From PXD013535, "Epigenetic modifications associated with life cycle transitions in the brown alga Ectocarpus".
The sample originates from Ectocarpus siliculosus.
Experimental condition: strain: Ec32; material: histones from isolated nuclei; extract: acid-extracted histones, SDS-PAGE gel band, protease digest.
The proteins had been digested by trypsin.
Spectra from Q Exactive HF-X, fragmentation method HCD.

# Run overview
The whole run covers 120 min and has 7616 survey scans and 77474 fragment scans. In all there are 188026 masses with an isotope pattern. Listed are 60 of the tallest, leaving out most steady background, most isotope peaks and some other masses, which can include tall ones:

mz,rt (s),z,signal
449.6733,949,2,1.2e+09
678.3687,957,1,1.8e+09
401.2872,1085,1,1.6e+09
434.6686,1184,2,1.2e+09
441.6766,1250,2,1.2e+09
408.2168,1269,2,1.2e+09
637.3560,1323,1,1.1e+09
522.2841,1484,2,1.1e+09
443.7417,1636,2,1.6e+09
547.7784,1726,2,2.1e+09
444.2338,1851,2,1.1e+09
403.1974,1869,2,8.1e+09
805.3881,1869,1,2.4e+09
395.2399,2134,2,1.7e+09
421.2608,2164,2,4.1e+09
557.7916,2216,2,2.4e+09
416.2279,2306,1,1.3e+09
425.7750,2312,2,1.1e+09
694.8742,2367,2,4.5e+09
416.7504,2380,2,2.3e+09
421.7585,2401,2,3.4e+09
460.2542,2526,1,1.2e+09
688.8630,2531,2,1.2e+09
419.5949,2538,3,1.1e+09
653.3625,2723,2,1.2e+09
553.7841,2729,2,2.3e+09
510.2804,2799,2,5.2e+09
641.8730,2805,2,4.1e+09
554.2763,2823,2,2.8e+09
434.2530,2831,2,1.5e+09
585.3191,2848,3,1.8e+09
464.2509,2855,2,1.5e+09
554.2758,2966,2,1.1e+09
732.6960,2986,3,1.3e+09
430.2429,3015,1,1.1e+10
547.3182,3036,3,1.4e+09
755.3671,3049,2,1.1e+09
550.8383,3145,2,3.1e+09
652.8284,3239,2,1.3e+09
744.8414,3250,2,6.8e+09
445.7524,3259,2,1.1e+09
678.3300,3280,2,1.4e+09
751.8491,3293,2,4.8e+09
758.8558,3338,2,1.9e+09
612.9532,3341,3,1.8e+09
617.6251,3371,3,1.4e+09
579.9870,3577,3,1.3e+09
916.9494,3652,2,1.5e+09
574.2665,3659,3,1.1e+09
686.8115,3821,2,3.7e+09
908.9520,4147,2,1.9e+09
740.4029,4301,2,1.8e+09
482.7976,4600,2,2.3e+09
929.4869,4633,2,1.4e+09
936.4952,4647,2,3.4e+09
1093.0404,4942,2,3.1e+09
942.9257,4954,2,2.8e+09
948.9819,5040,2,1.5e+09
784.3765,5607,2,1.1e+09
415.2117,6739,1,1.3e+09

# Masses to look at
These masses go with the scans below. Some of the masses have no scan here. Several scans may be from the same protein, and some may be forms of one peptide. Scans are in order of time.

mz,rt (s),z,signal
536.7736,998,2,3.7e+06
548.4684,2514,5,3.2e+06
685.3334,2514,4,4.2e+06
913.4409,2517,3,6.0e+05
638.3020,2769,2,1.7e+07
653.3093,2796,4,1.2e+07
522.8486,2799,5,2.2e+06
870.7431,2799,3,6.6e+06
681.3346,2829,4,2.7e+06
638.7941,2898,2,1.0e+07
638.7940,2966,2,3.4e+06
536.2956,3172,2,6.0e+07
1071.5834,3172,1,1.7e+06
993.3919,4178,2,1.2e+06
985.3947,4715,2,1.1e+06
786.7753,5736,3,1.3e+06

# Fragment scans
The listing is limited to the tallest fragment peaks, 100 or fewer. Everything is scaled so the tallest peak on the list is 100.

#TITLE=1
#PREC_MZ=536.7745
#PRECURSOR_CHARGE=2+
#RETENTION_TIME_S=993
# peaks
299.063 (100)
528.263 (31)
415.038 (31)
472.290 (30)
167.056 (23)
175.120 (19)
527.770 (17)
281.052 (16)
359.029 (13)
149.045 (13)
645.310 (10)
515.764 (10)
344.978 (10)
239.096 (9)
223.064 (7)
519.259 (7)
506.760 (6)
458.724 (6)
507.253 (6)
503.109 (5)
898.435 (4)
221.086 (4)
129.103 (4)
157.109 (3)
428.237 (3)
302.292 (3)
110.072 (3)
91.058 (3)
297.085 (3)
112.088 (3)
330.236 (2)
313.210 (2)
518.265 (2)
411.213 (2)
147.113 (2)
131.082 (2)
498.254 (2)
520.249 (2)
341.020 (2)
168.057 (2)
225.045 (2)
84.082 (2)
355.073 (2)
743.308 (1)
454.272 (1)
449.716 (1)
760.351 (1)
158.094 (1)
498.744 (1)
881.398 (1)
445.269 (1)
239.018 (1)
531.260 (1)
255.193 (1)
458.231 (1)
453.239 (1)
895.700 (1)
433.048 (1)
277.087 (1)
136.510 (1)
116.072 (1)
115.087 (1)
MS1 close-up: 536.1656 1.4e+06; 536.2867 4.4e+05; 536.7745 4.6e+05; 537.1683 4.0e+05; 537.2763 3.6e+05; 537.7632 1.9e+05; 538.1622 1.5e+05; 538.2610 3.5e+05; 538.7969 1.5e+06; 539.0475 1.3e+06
Marked peaks: {"y1 +R": 175.120, "y5": 645.310, "y7^2 +RD": 458.724, "b2 +RR": 313.210, "b3 +D": 428.237, "b7": 898.435, "b7^2": 449.716, "y1-H2O": 157.109, "y1-NH3": 158.094, "y6-NH3": 743.308, "b3-NH3": 411.213, "b7-NH3": 881.398, "parent-H2O^2": 527.770, "parent-NH3^2": 528.263, "Imm-H": 110.072, "Imm-R-NH3": 112.088}
Candidates:
- RRDHGFER - probable, 95%

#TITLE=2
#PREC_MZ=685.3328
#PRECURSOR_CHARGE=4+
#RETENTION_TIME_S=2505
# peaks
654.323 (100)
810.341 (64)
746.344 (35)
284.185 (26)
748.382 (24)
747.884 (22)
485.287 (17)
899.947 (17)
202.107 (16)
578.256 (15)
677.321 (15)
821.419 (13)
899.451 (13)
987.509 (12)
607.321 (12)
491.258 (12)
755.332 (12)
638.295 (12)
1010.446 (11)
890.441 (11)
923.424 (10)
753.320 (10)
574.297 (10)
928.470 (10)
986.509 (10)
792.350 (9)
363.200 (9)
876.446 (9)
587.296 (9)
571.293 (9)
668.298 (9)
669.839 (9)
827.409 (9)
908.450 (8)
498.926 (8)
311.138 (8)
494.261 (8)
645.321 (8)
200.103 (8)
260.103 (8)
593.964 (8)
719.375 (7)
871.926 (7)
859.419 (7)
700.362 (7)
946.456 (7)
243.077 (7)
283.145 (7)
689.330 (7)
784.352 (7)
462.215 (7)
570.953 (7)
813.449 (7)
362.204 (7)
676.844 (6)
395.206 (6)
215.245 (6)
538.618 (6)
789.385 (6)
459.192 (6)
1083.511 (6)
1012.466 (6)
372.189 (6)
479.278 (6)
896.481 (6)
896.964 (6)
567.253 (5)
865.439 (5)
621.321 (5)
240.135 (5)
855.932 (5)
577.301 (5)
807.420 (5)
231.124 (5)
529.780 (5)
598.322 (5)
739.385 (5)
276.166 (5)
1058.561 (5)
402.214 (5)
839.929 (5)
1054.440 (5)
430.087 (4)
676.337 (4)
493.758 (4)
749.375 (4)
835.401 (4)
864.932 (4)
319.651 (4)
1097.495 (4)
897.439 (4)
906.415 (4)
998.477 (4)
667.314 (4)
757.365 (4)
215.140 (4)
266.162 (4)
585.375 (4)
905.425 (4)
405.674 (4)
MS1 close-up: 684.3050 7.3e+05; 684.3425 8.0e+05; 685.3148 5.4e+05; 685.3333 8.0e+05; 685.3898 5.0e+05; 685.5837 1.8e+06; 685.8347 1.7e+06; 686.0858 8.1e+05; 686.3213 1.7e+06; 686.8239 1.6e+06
Marked peaks: {"y2 +TR": 276.166, "y3 +S": 363.200, "y4 +Q": 491.258, "y5 +M[Oxidation]": 638.295, "y5^2": 319.651, "y6 +D": 753.320, "y7 +G": 810.341, "y7^2": 405.674, "y8 +L": 923.424, "y8^2": 462.215, "y9 +S": 1010.446, "y10 +S": 1097.495, "y18^3": 667.314, "b2 +KH": 266.162, "b4 +NV": 479.278, "b6 +PY": 739.385, "b7 +H": 876.446, "b11^2": 669.839, "b12^2 +V": 719.375, "b13^2 +G": 747.884, "b13^3": 498.926, "b14^2 +F": 821.419, "b15^2 +S": 864.932, "b16^2 +S": 908.450, "y5-CH4SO": 574.297, "y5-NH3^2": 311.138, "y7-CH4SO": 746.344, "y8-H2O": 905.425, "y9-CH4SO": 946.456, "b7-NH3": 859.419, "b15-H2O^2": 855.932, "b16-H2O^2": 899.451, "b16-NH3^2": 899.947, "b13^2 M+1": 748.382, "b15^2 M+1": 865.439}
Candidates:
- KHNVPYHPLHDVGFSSLGDM[Oxidation]QSTR - secure, 99%

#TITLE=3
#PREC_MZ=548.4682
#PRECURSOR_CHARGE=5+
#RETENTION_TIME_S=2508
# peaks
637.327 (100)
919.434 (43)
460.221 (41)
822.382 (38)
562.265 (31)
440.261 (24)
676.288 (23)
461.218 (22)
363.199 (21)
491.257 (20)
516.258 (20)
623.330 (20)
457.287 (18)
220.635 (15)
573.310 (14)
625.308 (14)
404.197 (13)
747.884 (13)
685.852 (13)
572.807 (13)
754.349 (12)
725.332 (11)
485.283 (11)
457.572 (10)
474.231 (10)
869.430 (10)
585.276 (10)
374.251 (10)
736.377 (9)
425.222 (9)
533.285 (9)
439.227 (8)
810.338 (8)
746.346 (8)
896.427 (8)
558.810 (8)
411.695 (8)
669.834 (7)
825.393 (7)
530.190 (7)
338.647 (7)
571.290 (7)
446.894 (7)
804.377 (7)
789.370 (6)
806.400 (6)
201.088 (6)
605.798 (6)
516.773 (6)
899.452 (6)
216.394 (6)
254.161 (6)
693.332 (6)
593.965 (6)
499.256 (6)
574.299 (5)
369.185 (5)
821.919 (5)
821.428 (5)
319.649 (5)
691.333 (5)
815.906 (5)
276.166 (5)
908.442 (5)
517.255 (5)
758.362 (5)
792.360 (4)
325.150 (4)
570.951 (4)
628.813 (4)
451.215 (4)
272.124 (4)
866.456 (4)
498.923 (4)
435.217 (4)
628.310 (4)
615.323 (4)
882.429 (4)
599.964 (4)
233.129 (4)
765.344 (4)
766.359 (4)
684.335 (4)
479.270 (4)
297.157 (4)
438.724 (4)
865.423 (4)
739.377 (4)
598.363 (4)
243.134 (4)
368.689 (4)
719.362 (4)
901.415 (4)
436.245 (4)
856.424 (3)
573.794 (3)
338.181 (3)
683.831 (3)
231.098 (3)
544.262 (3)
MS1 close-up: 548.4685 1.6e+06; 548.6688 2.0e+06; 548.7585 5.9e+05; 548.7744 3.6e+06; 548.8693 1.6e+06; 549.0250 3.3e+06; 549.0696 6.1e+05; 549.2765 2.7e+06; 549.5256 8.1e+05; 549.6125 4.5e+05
The same neutral mass as scan 2, in a different charge state and at about the same time. Recurring here: that scan's b13^3, b14^2, b16^2, y2, y3, y4, y5^2 and y7.
Marked peaks: {"y2 +TR": 276.166, "y3 +S": 363.199, "y4 +Q": 491.257, "y5^2 +M[Oxidation]": 319.649, "y7 +GD": 810.338, "b4": 479.270, "b6 +PY": 739.377, "b7^2 +H": 438.724, "b11^2": 669.834, "b11^3": 446.894, "b12^2 +V": 719.362, "b13^2 +G": 747.884, "b13^3": 498.923, "b14^2 +F": 821.428, "b16^2 +SS": 908.442, "y4-NH3": 474.231, "b15-NH3^2": 856.424, "b16-H2O^2": 899.452, "b13^3 M+1": 499.256}
Candidates:
- KHNVPYHPLHDVGFSSLGDM[Oxidation]QSTR - probable, 90%

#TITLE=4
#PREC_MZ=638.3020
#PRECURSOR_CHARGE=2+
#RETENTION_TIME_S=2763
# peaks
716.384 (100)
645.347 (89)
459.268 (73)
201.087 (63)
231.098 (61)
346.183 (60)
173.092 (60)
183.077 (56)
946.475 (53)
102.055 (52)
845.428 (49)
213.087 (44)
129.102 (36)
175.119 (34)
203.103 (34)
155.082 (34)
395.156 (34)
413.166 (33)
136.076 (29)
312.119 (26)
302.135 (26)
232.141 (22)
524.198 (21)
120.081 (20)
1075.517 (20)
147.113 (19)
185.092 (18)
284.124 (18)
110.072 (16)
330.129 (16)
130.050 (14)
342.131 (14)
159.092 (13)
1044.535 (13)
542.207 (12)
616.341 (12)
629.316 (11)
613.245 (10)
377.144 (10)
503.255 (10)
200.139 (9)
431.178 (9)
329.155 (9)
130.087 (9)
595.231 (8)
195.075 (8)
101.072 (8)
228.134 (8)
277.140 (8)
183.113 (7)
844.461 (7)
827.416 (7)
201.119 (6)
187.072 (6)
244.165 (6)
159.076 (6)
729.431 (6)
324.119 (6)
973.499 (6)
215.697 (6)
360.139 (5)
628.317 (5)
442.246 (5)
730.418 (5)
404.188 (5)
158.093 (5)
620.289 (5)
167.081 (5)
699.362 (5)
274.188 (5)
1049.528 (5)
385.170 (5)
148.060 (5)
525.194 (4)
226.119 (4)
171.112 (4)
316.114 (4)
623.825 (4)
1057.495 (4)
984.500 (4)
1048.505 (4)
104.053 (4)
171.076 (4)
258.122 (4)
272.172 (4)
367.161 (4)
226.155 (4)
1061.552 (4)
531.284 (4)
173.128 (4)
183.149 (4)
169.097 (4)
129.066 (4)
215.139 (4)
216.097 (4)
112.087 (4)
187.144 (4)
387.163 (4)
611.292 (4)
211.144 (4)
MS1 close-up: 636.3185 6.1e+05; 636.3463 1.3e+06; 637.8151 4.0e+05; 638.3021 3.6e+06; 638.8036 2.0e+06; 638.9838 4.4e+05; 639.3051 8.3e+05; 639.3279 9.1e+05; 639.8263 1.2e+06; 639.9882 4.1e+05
Marked peaks: {"y1 +R": 175.119, "y2 +G": 232.141, "y3 +N": 346.183, "y4 +I": 459.268, "y5 +W": 645.347, "y6 +A": 716.384, "y7 +E": 845.428, "y8 +T": 946.475, "y9 +E": 1075.517, "b2 +EA": 201.087, "b3 +E": 330.129, "b4 +T": 431.178, "y1-NH3": 158.093, "y3-NH3": 329.155, "y4-NH3": 442.246, "y5-NH3": 628.317, "y6-NH3": 699.362, "y7-H2O": 827.416, "b2-H2O": 183.077, "b3-H2O": 312.119, "b4-H2O": 413.166, "b5-H2O": 542.207, "b6-H2O": 613.245, "a1": 102.055, "a2": 173.092, "a3": 302.135, "IN-CO internal": 200.139, "ET-CO internal": 203.103, "ET-H2O internal": 213.087, "IN internal": 228.134, "ET internal": 231.098, "AW internal": 258.122, "ETE-H2O internal": 342.131, "ETE internal": 360.139, "Imm-R-NH3": 112.087, "Imm-W": 159.092}
Candidates:
- EAETEAWINGR - secure, 99%

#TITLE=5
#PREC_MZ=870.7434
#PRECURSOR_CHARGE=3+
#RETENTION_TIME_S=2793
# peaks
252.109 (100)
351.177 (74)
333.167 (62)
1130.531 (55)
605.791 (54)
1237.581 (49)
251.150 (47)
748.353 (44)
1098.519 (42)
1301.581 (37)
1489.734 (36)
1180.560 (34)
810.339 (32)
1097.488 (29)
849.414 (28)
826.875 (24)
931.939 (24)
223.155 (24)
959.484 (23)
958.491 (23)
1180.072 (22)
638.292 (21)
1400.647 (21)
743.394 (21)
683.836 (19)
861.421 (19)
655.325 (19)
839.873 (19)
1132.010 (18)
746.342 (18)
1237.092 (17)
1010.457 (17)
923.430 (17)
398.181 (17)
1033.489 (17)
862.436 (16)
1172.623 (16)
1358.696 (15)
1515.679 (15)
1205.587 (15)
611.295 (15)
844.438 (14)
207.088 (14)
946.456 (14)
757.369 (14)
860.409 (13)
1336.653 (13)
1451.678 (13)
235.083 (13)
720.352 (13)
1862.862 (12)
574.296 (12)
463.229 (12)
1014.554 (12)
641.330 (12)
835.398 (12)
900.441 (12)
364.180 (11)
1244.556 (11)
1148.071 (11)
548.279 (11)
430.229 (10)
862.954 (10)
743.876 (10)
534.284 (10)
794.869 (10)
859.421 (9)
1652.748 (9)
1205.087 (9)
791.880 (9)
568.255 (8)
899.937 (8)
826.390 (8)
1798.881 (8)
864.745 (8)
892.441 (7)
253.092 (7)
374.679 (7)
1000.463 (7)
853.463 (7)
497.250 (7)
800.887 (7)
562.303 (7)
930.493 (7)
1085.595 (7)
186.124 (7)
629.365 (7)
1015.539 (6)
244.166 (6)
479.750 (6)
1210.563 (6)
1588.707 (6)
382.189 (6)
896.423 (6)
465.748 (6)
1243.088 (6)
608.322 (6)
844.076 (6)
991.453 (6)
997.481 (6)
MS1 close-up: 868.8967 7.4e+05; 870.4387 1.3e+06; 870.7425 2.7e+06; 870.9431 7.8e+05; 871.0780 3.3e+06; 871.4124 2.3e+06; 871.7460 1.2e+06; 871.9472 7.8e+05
Against scan 2, the neutral mass is about 128.09 Da lighter. Recurring here: that scan's y5, y7, y8, y9 and y10. Moved by the same mass, divided by the ion's charge: that scan's b4 to 351.177 (b3 here), b6 to 611.295 (b5 here), b7 to 748.353 (b6 here), b11^2 to 605.791 (b10^2 here), b12^2 to 655.325 (b11^2 here).
Marked peaks: {"y5": 638.292, "y7 +GD": 810.339, "y8 +L": 923.430, "y9 +S": 1010.457, "y10 +S": 1097.488, "y11 +F": 1244.556, "y12 +G": 1301.581, "y13 +V": 1400.647, "y14 +D": 1515.679, "y15 +H": 1652.748, "y15^2": 826.875, "y17 +PL": 1862.862, "y17^2": 931.939, "y18^2 +H": 1000.463, "y20^2 +PY": 1130.531, "y21^2 +V": 1180.072, "y22^2 +N": 1237.092, "b2 +HN": 252.109, "b3 +V": 351.177, "b5 +PY": 611.295, "b6 +H": 748.353, "b6^2": 374.679, "b8 +PL": 958.491, "b8^2": 479.750, "b9^2 +H": 548.279, "b10 +D": 1210.563, "b10^2": 605.791, "b11^2 +V": 655.325, "b12^2 +G": 683.836, "b13^2 +F": 757.369, "b14^2 +S": 800.887, "y5-CH4SO": 574.296, "y7-CH4SO": 746.342, "y8-CH4SO": 859.421, "y9-CH4SO": 946.456, "y10-CH4SO": 1033.489, "y11-CH4SO": 1180.560, "y12-CH4SO": 1237.581, "y13-CH4SO": 1336.653, "y14-CH4SO": 1451.678, "y15-CH4SO^2": 794.869, "y17-CH4SO": 1798.881, "y17-CH4SO^2": 899.937, "y18-H2O^2": 991.453, "y22-CH4SO^2": 1205.087, "b2-NH3": 235.083, "b3-H2O": 333.167, "b14-H2O^2": 791.880, "b15-H2O^2": 835.398, "b16-NH3^2": 892.441, "a8": 930.493, "parent-CH4SO^3": 849.414, "parent-H2O^3": 864.745, "LH-CO internal": 223.155, "LH internal": 251.150, "HD internal": 253.092, "PYH internal": 398.181, "PLHD internal": 463.229, "VPYH internal": 497.250, "PLHDV internal": 562.303, "PYHPL internal": 608.322, "y17-CH4SO^2 M+1": 900.441, "y22-CH4SO^2 M+1": 1205.587}
Candidates:
- HNVPYHPLHDVGFSSLGDM[Oxidation]QSTR - secure, 99%

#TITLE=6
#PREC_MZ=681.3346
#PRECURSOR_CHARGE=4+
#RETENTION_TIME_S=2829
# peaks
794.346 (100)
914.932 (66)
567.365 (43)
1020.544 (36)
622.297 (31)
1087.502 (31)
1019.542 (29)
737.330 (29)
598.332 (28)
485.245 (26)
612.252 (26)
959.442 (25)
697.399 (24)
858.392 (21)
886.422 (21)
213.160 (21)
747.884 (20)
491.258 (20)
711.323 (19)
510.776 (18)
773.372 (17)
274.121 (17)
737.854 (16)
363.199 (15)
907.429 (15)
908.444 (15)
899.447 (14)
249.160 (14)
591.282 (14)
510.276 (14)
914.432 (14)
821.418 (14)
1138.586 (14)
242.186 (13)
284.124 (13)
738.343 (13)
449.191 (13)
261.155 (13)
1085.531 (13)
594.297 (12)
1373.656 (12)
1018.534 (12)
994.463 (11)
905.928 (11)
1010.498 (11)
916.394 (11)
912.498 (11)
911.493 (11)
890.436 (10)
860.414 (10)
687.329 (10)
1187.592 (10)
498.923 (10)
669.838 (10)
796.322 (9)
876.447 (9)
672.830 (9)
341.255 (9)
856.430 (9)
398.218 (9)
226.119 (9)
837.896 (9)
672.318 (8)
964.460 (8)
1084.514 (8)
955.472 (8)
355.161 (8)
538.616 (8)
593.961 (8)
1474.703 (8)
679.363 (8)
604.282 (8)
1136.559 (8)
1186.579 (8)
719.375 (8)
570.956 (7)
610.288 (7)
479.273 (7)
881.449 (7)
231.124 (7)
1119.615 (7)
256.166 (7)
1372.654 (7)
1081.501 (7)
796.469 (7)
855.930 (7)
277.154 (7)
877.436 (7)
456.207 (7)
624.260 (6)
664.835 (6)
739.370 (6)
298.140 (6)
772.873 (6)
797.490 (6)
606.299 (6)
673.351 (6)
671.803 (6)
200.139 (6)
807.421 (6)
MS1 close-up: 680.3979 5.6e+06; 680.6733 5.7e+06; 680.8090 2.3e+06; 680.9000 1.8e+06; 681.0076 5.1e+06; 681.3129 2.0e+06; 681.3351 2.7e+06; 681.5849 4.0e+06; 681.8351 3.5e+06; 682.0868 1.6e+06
Against scan 2, the neutral mass is about 15.99 Da lighter. Shared peaks include that scan's b11^2, b12^2, b13^2, b13^3, b14^2, b16^2, y3 and y4. Moved by the same mass: scan 2's y5 to 622.297, y6 to 737.330, y7 to 794.346, y8 to 907.429, y9 to 994.463.
Marked peaks: {"y3 +STR": 363.199, "y4 +Q": 491.258, "y5 +M": 622.297, "y6 +D": 737.330, "y7 +G": 794.346, "y8 +L": 907.429, "y9 +S": 994.463, "y10 +S": 1081.501, "b4": 479.273, "b7 +PYH": 876.447, "b11^2": 669.838, "b12^2 +V": 719.375, "b13^2 +G": 747.884, "b13^3": 498.923, "b14^2 +F": 821.418, "b16^2 +SS": 908.444, "y5-H2O": 604.282, "y17-H2O^2": 914.932, "b13-NH3^2": 739.370, "b15-H2O^2": 855.930, "b16-H2O^2": 899.447, "b15-H2O^2 M+1": 856.430}
Candidates:
- KHNVPYHPLHDVGFSSLGDMQSTR - secure, 99%

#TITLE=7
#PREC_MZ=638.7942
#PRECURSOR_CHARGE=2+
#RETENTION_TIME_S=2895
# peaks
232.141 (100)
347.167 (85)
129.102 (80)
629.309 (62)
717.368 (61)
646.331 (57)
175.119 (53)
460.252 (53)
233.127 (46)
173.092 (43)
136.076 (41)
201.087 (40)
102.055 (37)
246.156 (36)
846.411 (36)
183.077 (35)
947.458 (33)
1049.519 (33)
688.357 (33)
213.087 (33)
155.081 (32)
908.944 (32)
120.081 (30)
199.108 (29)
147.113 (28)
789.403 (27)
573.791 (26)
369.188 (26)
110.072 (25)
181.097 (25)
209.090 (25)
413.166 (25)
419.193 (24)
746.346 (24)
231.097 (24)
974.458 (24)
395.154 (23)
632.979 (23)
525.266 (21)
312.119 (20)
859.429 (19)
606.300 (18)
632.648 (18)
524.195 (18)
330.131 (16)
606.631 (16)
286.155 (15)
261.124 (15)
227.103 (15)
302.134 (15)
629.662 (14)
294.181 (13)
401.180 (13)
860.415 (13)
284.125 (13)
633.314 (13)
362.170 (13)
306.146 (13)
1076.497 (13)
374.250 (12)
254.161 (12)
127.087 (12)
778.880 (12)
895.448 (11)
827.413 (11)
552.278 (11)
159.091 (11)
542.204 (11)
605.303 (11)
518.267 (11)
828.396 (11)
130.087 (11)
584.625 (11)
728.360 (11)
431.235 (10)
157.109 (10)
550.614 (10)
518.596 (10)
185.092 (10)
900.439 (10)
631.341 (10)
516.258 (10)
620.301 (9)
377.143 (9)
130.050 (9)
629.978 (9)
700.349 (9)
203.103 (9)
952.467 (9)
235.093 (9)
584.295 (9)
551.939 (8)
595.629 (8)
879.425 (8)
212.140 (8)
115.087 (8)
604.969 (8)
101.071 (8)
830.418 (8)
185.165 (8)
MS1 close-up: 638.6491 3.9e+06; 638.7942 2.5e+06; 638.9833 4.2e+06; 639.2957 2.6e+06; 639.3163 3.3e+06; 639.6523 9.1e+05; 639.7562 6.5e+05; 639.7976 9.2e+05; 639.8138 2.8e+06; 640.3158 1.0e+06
Against scan 4, this peptide measures about 0.98 Da heavier. Recurring here: scan 4's b2, b3, y1 and y2. Shifted by that mass: that scan's y3 to 347.167, y4 to 460.252, y5 to 646.331, y6 to 717.368, y7 to 846.411.
Marked peaks: {"y1 +R": 175.119, "y2 +G": 232.141, "y3 +N[Deamidated]": 347.167, "y4 +I": 460.252, "y5 +W": 646.331, "y6 +A": 717.368, "y7 +E": 846.411, "y8 +T": 947.458, "y9 +E": 1076.497, "b2 +EA": 201.087, "b3 +E": 330.131, "y1-H2O": 157.109, "y5-NH3": 629.309, "y7-H2O": 828.396, "b2-H2O": 183.077, "b3-H2O": 312.119, "b4-H2O": 413.166, "a1": 102.055, "a2": 173.092, "a3": 302.134, "Imm-W": 159.091}
Candidates:
- EAETEAWIN[Deamidated]GR - secure, 99%

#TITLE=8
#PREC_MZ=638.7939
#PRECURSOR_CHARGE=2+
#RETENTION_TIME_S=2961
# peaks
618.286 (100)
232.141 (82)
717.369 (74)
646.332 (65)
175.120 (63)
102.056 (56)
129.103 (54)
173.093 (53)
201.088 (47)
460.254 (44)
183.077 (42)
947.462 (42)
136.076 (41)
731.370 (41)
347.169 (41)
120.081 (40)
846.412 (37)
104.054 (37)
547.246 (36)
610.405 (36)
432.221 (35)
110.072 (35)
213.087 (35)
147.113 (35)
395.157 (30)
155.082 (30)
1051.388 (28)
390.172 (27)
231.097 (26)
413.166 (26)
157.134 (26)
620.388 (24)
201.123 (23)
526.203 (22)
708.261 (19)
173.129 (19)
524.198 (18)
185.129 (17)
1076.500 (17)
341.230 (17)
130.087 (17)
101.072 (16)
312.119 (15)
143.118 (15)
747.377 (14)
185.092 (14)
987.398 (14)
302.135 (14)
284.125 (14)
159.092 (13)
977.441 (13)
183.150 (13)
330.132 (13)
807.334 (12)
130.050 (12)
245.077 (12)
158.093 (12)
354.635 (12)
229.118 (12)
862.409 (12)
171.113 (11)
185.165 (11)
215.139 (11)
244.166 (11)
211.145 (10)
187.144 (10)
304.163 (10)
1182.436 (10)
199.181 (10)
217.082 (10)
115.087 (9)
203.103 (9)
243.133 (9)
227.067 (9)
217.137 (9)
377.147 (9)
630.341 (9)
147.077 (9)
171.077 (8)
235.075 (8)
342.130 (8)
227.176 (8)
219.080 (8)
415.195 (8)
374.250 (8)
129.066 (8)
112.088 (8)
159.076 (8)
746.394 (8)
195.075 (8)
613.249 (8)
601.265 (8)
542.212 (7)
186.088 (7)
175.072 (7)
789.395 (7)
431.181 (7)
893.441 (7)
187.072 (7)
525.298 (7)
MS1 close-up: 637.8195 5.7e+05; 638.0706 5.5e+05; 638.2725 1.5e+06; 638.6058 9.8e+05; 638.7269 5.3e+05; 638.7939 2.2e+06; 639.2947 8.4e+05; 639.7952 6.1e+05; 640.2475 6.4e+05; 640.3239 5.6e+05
The same precursor as scan 7. Recurring here: that scan's y2, y3, y4, y5, y6, y7, y8 and y9.
Marked peaks: {"y1 +R": 175.120, "y2 +G": 232.141, "y3 +N[Deamidated]": 347.169, "y4 +I": 460.254, "y5 +W": 646.332, "y6 +A": 717.369, "y7 +E": 846.412, "y8 +T": 947.462, "y9 +E": 1076.500, "b2 +EA": 201.088, "b3 +E": 330.132, "b4 +T": 431.181, "y1-NH3": 158.093, "y7-NH3^2": 415.195, "b2-H2O": 183.077, "b3-H2O": 312.119, "b4-H2O": 413.166, "b5-H2O": 542.212, "b6-H2O": 613.249, "a1": 102.056, "a2": 173.093, "a3": 302.135, "Imm-R-NH3": 112.088, "Imm-W": 159.092}
Candidates:
- EAETEAWIN[Deamidated]GR - secure, 99%

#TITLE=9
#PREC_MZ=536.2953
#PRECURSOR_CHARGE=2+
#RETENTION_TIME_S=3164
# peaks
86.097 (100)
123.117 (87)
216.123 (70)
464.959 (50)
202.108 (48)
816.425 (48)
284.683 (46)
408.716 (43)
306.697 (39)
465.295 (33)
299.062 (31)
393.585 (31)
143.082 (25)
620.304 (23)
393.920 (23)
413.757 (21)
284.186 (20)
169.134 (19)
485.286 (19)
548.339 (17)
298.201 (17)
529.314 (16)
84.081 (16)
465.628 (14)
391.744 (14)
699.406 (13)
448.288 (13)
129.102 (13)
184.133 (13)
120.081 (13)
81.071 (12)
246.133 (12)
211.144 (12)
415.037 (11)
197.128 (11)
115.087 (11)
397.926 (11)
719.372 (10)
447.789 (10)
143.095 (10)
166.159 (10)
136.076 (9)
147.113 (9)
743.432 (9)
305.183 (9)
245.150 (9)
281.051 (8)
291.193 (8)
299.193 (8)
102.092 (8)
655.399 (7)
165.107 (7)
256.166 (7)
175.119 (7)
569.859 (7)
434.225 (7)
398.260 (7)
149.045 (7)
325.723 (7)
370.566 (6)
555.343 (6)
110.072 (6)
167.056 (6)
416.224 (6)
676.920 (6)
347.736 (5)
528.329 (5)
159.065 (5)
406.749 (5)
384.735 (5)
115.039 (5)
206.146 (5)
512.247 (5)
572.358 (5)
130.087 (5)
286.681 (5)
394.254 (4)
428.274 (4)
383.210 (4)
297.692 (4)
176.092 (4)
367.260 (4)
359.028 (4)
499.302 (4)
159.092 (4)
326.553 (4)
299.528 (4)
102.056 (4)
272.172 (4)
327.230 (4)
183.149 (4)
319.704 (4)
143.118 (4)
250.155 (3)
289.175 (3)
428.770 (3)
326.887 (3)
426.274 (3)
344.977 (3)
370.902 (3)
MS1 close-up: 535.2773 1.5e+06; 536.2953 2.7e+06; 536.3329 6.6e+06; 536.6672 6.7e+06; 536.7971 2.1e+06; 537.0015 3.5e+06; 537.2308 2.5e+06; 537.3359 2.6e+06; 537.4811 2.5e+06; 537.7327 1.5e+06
Marked peaks: {"y1 +K": 147.113, "y3 +GT": 305.183, "y4 +E": 434.225, "y5 +W": 620.304, "y6 +V": 719.372, "y7 +P": 816.425, "y7^2": 408.716, "b2 +AA": 143.082, "b3 +L": 256.166, "y1-H2O": 129.102, "y1-NH3": 130.087, "a2": 115.087, "PVW internal": 383.210, "PVWE internal": 512.247, "Imm-K-NH3": 84.081, "Imm-L/I": 86.097, "Imm-E": 102.056, "Imm-W": 159.092}
Candidates:
- AALPVWEGTK - secure, 99%

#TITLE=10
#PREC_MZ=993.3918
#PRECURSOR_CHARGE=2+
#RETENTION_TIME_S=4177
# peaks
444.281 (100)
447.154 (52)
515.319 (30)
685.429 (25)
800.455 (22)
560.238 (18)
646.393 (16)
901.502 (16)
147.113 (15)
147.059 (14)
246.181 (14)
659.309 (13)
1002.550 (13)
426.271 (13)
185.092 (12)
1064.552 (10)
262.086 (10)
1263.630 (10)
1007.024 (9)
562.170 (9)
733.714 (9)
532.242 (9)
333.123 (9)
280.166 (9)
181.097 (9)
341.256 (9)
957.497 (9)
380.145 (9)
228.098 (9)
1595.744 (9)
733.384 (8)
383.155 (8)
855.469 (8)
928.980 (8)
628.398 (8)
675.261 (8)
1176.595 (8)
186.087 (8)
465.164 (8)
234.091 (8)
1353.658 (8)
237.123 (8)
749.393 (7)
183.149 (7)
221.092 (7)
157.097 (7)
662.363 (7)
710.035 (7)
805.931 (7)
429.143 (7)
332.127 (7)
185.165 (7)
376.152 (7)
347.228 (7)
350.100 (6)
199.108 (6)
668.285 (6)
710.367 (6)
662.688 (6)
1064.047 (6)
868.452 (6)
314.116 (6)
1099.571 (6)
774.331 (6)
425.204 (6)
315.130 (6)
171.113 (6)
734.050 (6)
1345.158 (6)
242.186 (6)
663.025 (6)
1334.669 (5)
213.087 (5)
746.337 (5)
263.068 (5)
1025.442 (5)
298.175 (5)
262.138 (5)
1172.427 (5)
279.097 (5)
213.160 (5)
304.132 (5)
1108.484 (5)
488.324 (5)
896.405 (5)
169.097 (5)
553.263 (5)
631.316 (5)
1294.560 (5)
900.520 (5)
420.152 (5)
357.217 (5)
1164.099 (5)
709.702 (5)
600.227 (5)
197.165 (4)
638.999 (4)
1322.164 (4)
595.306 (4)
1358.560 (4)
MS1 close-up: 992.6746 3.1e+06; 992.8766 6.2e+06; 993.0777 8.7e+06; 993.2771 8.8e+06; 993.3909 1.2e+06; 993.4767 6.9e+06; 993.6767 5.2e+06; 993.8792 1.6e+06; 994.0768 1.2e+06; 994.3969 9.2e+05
Marked peaks: {"y1 +K": 147.113, "y2 +D": 262.138, "y3 +Y": 425.204, "y4 +Q": 553.263, "y5 +D": 668.285, "y7 +DI": 896.405, "y8 +E": 1025.442, "y10 +WM[Oxidation]": 1358.560, "b2 +YG": 221.092, "b4 +ED": 465.164, "y9-CH4SO": 1108.484, "y10-CH4SO": 1294.560, "b3-H2O": 332.127, "b4-H2O": 447.154}
Candidates:
- YGEDYWM[Oxidation]EDIDQYDK - probable, 90%

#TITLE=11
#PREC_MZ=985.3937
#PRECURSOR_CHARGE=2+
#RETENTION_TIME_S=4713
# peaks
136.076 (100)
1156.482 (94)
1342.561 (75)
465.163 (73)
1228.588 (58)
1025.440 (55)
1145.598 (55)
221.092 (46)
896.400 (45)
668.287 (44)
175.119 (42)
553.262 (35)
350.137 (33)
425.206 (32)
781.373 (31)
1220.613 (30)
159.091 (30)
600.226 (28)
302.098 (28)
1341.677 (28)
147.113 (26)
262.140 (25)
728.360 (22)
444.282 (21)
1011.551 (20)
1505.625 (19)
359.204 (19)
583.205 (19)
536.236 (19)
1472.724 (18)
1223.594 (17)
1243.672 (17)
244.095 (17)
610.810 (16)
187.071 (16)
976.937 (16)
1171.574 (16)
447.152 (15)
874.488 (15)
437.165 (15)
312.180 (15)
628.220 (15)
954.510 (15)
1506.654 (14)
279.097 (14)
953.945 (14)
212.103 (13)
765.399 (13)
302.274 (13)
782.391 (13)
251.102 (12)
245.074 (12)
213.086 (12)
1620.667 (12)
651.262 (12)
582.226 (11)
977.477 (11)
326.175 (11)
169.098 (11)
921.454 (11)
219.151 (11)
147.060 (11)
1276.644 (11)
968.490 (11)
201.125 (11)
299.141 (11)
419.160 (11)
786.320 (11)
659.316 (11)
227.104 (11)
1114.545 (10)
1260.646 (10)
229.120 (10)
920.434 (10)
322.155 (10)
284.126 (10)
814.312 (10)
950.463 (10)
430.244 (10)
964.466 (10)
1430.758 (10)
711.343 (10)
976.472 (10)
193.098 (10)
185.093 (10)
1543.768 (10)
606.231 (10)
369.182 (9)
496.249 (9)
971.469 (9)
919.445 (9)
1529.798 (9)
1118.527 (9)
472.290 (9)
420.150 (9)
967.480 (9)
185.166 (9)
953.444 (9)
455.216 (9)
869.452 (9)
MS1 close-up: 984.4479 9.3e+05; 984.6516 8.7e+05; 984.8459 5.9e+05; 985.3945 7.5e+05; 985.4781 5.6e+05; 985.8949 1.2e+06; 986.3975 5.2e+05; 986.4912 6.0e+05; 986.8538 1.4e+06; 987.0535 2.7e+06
Relative to scan 10, the neutral mass is about 16.00 Da lighter. The peaks in common include scan 10's b4, y1, y2, y3, y4, y5, y7 and y8. Shifted by that mass: scan 10's y10 to 1342.561.
Marked peaks: {"y1 +K": 147.113, "y2 +D": 262.140, "y3 +Y": 425.206, "y4 +Q": 553.262, "y5 +D": 668.287, "y6 +I": 781.373, "y7 +D": 896.400, "y8 +E": 1025.440, "y9 +M": 1156.482, "y10 +W": 1342.561, "y11 +Y": 1505.625, "b2 +YG": 221.092, "b3 +E": 350.137, "b4 +D": 465.163, "b5 +Y": 628.220, "b6 +W": 814.312, "y4-NH3": 536.236, "y5-NH3": 651.262, "b4-H2O": 447.152, "a2": 193.098, "a4": 437.165, "a5": 600.226, "GE internal": 187.071, "DI-CO internal": 201.125, "DI internal": 229.120, "DQ internal": 244.095, "DY-CO internal": 251.102, "DY internal": 279.097, "GED internal": 302.098, "Imm-Y": 136.076, "Imm-W": 159.091}
Candidates:
- YGEDYWMEDIDQYDK - secure, 99%

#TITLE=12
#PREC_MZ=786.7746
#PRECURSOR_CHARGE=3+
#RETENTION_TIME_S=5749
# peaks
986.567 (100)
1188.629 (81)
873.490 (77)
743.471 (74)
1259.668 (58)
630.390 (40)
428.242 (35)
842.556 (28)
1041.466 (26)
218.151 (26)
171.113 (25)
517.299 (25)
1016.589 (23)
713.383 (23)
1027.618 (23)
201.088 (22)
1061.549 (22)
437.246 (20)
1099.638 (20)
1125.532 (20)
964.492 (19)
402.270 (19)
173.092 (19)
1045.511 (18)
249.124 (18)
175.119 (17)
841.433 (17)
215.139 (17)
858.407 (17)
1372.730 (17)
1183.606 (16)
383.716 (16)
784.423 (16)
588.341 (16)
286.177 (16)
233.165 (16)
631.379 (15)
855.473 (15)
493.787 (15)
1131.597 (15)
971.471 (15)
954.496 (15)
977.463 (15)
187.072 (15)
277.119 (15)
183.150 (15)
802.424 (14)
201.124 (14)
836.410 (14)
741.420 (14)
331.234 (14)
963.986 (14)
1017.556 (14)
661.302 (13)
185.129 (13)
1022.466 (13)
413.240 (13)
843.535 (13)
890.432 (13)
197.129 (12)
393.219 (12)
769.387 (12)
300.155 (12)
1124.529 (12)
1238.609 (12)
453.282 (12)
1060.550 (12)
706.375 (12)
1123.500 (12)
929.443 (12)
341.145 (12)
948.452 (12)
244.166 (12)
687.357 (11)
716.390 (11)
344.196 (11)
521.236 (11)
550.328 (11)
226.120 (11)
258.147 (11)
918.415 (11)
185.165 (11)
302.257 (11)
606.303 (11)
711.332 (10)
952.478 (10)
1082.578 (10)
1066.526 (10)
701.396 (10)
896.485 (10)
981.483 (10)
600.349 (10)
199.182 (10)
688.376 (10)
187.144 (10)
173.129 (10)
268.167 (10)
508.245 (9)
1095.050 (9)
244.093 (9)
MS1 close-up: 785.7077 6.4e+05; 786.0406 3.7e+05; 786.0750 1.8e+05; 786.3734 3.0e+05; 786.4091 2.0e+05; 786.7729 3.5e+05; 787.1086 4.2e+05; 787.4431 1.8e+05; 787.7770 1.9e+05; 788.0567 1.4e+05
Marked peaks: {"y2 +AK": 218.151, "y3 +I": 331.234, "y4 +A": 402.270, "y5 +D": 517.299, "y6 +L": 630.390, "y7 +I": 743.471, "y9 +C[Propionamide]V": 1016.589, "y10 +D": 1131.597, "y11 +G": 1188.629, "y12 +A": 1259.668, "y13 +I": 1372.730, "b4": 453.282, "b5 +F": 600.349, "b6 +T": 701.396, "b8 +TA": 873.490, "b8^2": 437.246, "b9 +L": 986.567, "b9^2": 493.787, "b10 +I": 1099.638, "b10^2": 550.328, "y2-NH3": 201.124, "b2-NH3": 226.120, "b7-H2O": 784.423, "b7-NH3^2": 393.219, "b8-H2O": 855.473, "b8-H2O^2": 428.242, "TA internal": 173.092, "AL internal": 185.129, "DA internal": 187.072, "AGD internal": 244.093, "FT internal": 249.124, "TAL-H2O internal": 268.167, "TAL internal": 286.177, "LDA internal": 300.155, "ILDA internal": 413.240}
Candidates:
- KNPIFTTALIAGDC[Propionamide]VILDAIAK - favoured, 75%

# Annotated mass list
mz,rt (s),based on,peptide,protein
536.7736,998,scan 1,RRDHGFER,Phosphoadenylyl-sulfate reductase (Thioredoxin) (D7FUM6)
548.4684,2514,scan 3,KHNVPYHPLHDVGFSSLGDM[Oxidation]QSTR,Phosphoadenylyl-sulfate reductase (Thioredoxin) (D7FUM6)
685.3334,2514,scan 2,KHNVPYHPLHDVGFSSLGDM[Oxidation]QSTR,Phosphoadenylyl-sulfate reductase (Thioredoxin) (D7FUM6)
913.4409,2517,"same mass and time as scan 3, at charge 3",KHNVPYHPLHDVGFSSLGDM[Oxidation]QSTR,Phosphoadenylyl-sulfate reductase (Thioredoxin) (D7FUM6)
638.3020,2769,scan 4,EAETEAWINGR,Phosphoadenylyl-sulfate reductase (Thioredoxin) (D7FUM6)
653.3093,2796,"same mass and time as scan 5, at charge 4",HNVPYHPLHDVGFSSLGDM[Oxidation]QSTR,Phosphoadenylyl-sulfate reductase (Thioredoxin) (D7FUM6)
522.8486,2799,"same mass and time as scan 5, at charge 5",HNVPYHPLHDVGFSSLGDM[Oxidation]QSTR,Phosphoadenylyl-sulfate reductase (Thioredoxin) (D7FUM6)
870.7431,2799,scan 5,HNVPYHPLHDVGFSSLGDM[Oxidation]QSTR,Phosphoadenylyl-sulfate reductase (Thioredoxin) (D7FUM6)
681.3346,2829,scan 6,KHNVPYHPLHDVGFSSLGDMQSTR,Phosphoadenylyl-sulfate reductase (Thioredoxin) (D7FUM6)
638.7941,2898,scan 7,EAETEAWIN[Deamidated]GR,Phosphoadenylyl-sulfate reductase (Thioredoxin) (D7FUM6)
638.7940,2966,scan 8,EAETEAWIN[Deamidated]GR,Phosphoadenylyl-sulfate reductase (Thioredoxin) (D7FUM6)
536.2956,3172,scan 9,AALPVWEGTK,Phosphoadenylyl-sulfate reductase (Thioredoxin) (D7FUM6)
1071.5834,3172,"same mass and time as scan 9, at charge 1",AALPVWEGTK,Phosphoadenylyl-sulfate reductase (Thioredoxin) (D7FUM6)
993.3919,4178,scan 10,YGEDYWM[Oxidation]EDIDQYDK,Phosphoadenylyl-sulfate reductase (Thioredoxin) (D7FUM6)
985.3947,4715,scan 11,YGEDYWMEDIDQYDK,Phosphoadenylyl-sulfate reductase (Thioredoxin) (D7FUM6)
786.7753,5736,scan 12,KNPIFTTALIAGDC[Propionamide]VILDAIAK (uncertain),"Phosphoadenylyl-sulfate reductase (Thioredoxin) (D7FUM6), if the peptide is right"

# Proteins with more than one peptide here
- Scans 1, 2, 3, 4, 5, 6, 7, 8, 9, 10 and 11: 6 peptides of Phosphoadenylyl-sulfate reductase (Thioredoxin) (Esi_0274_0029, D7FUM6). These scans cover residues 180-194, 207-235 and 253-276 of its 313 residues. Scan 12 may belong here too.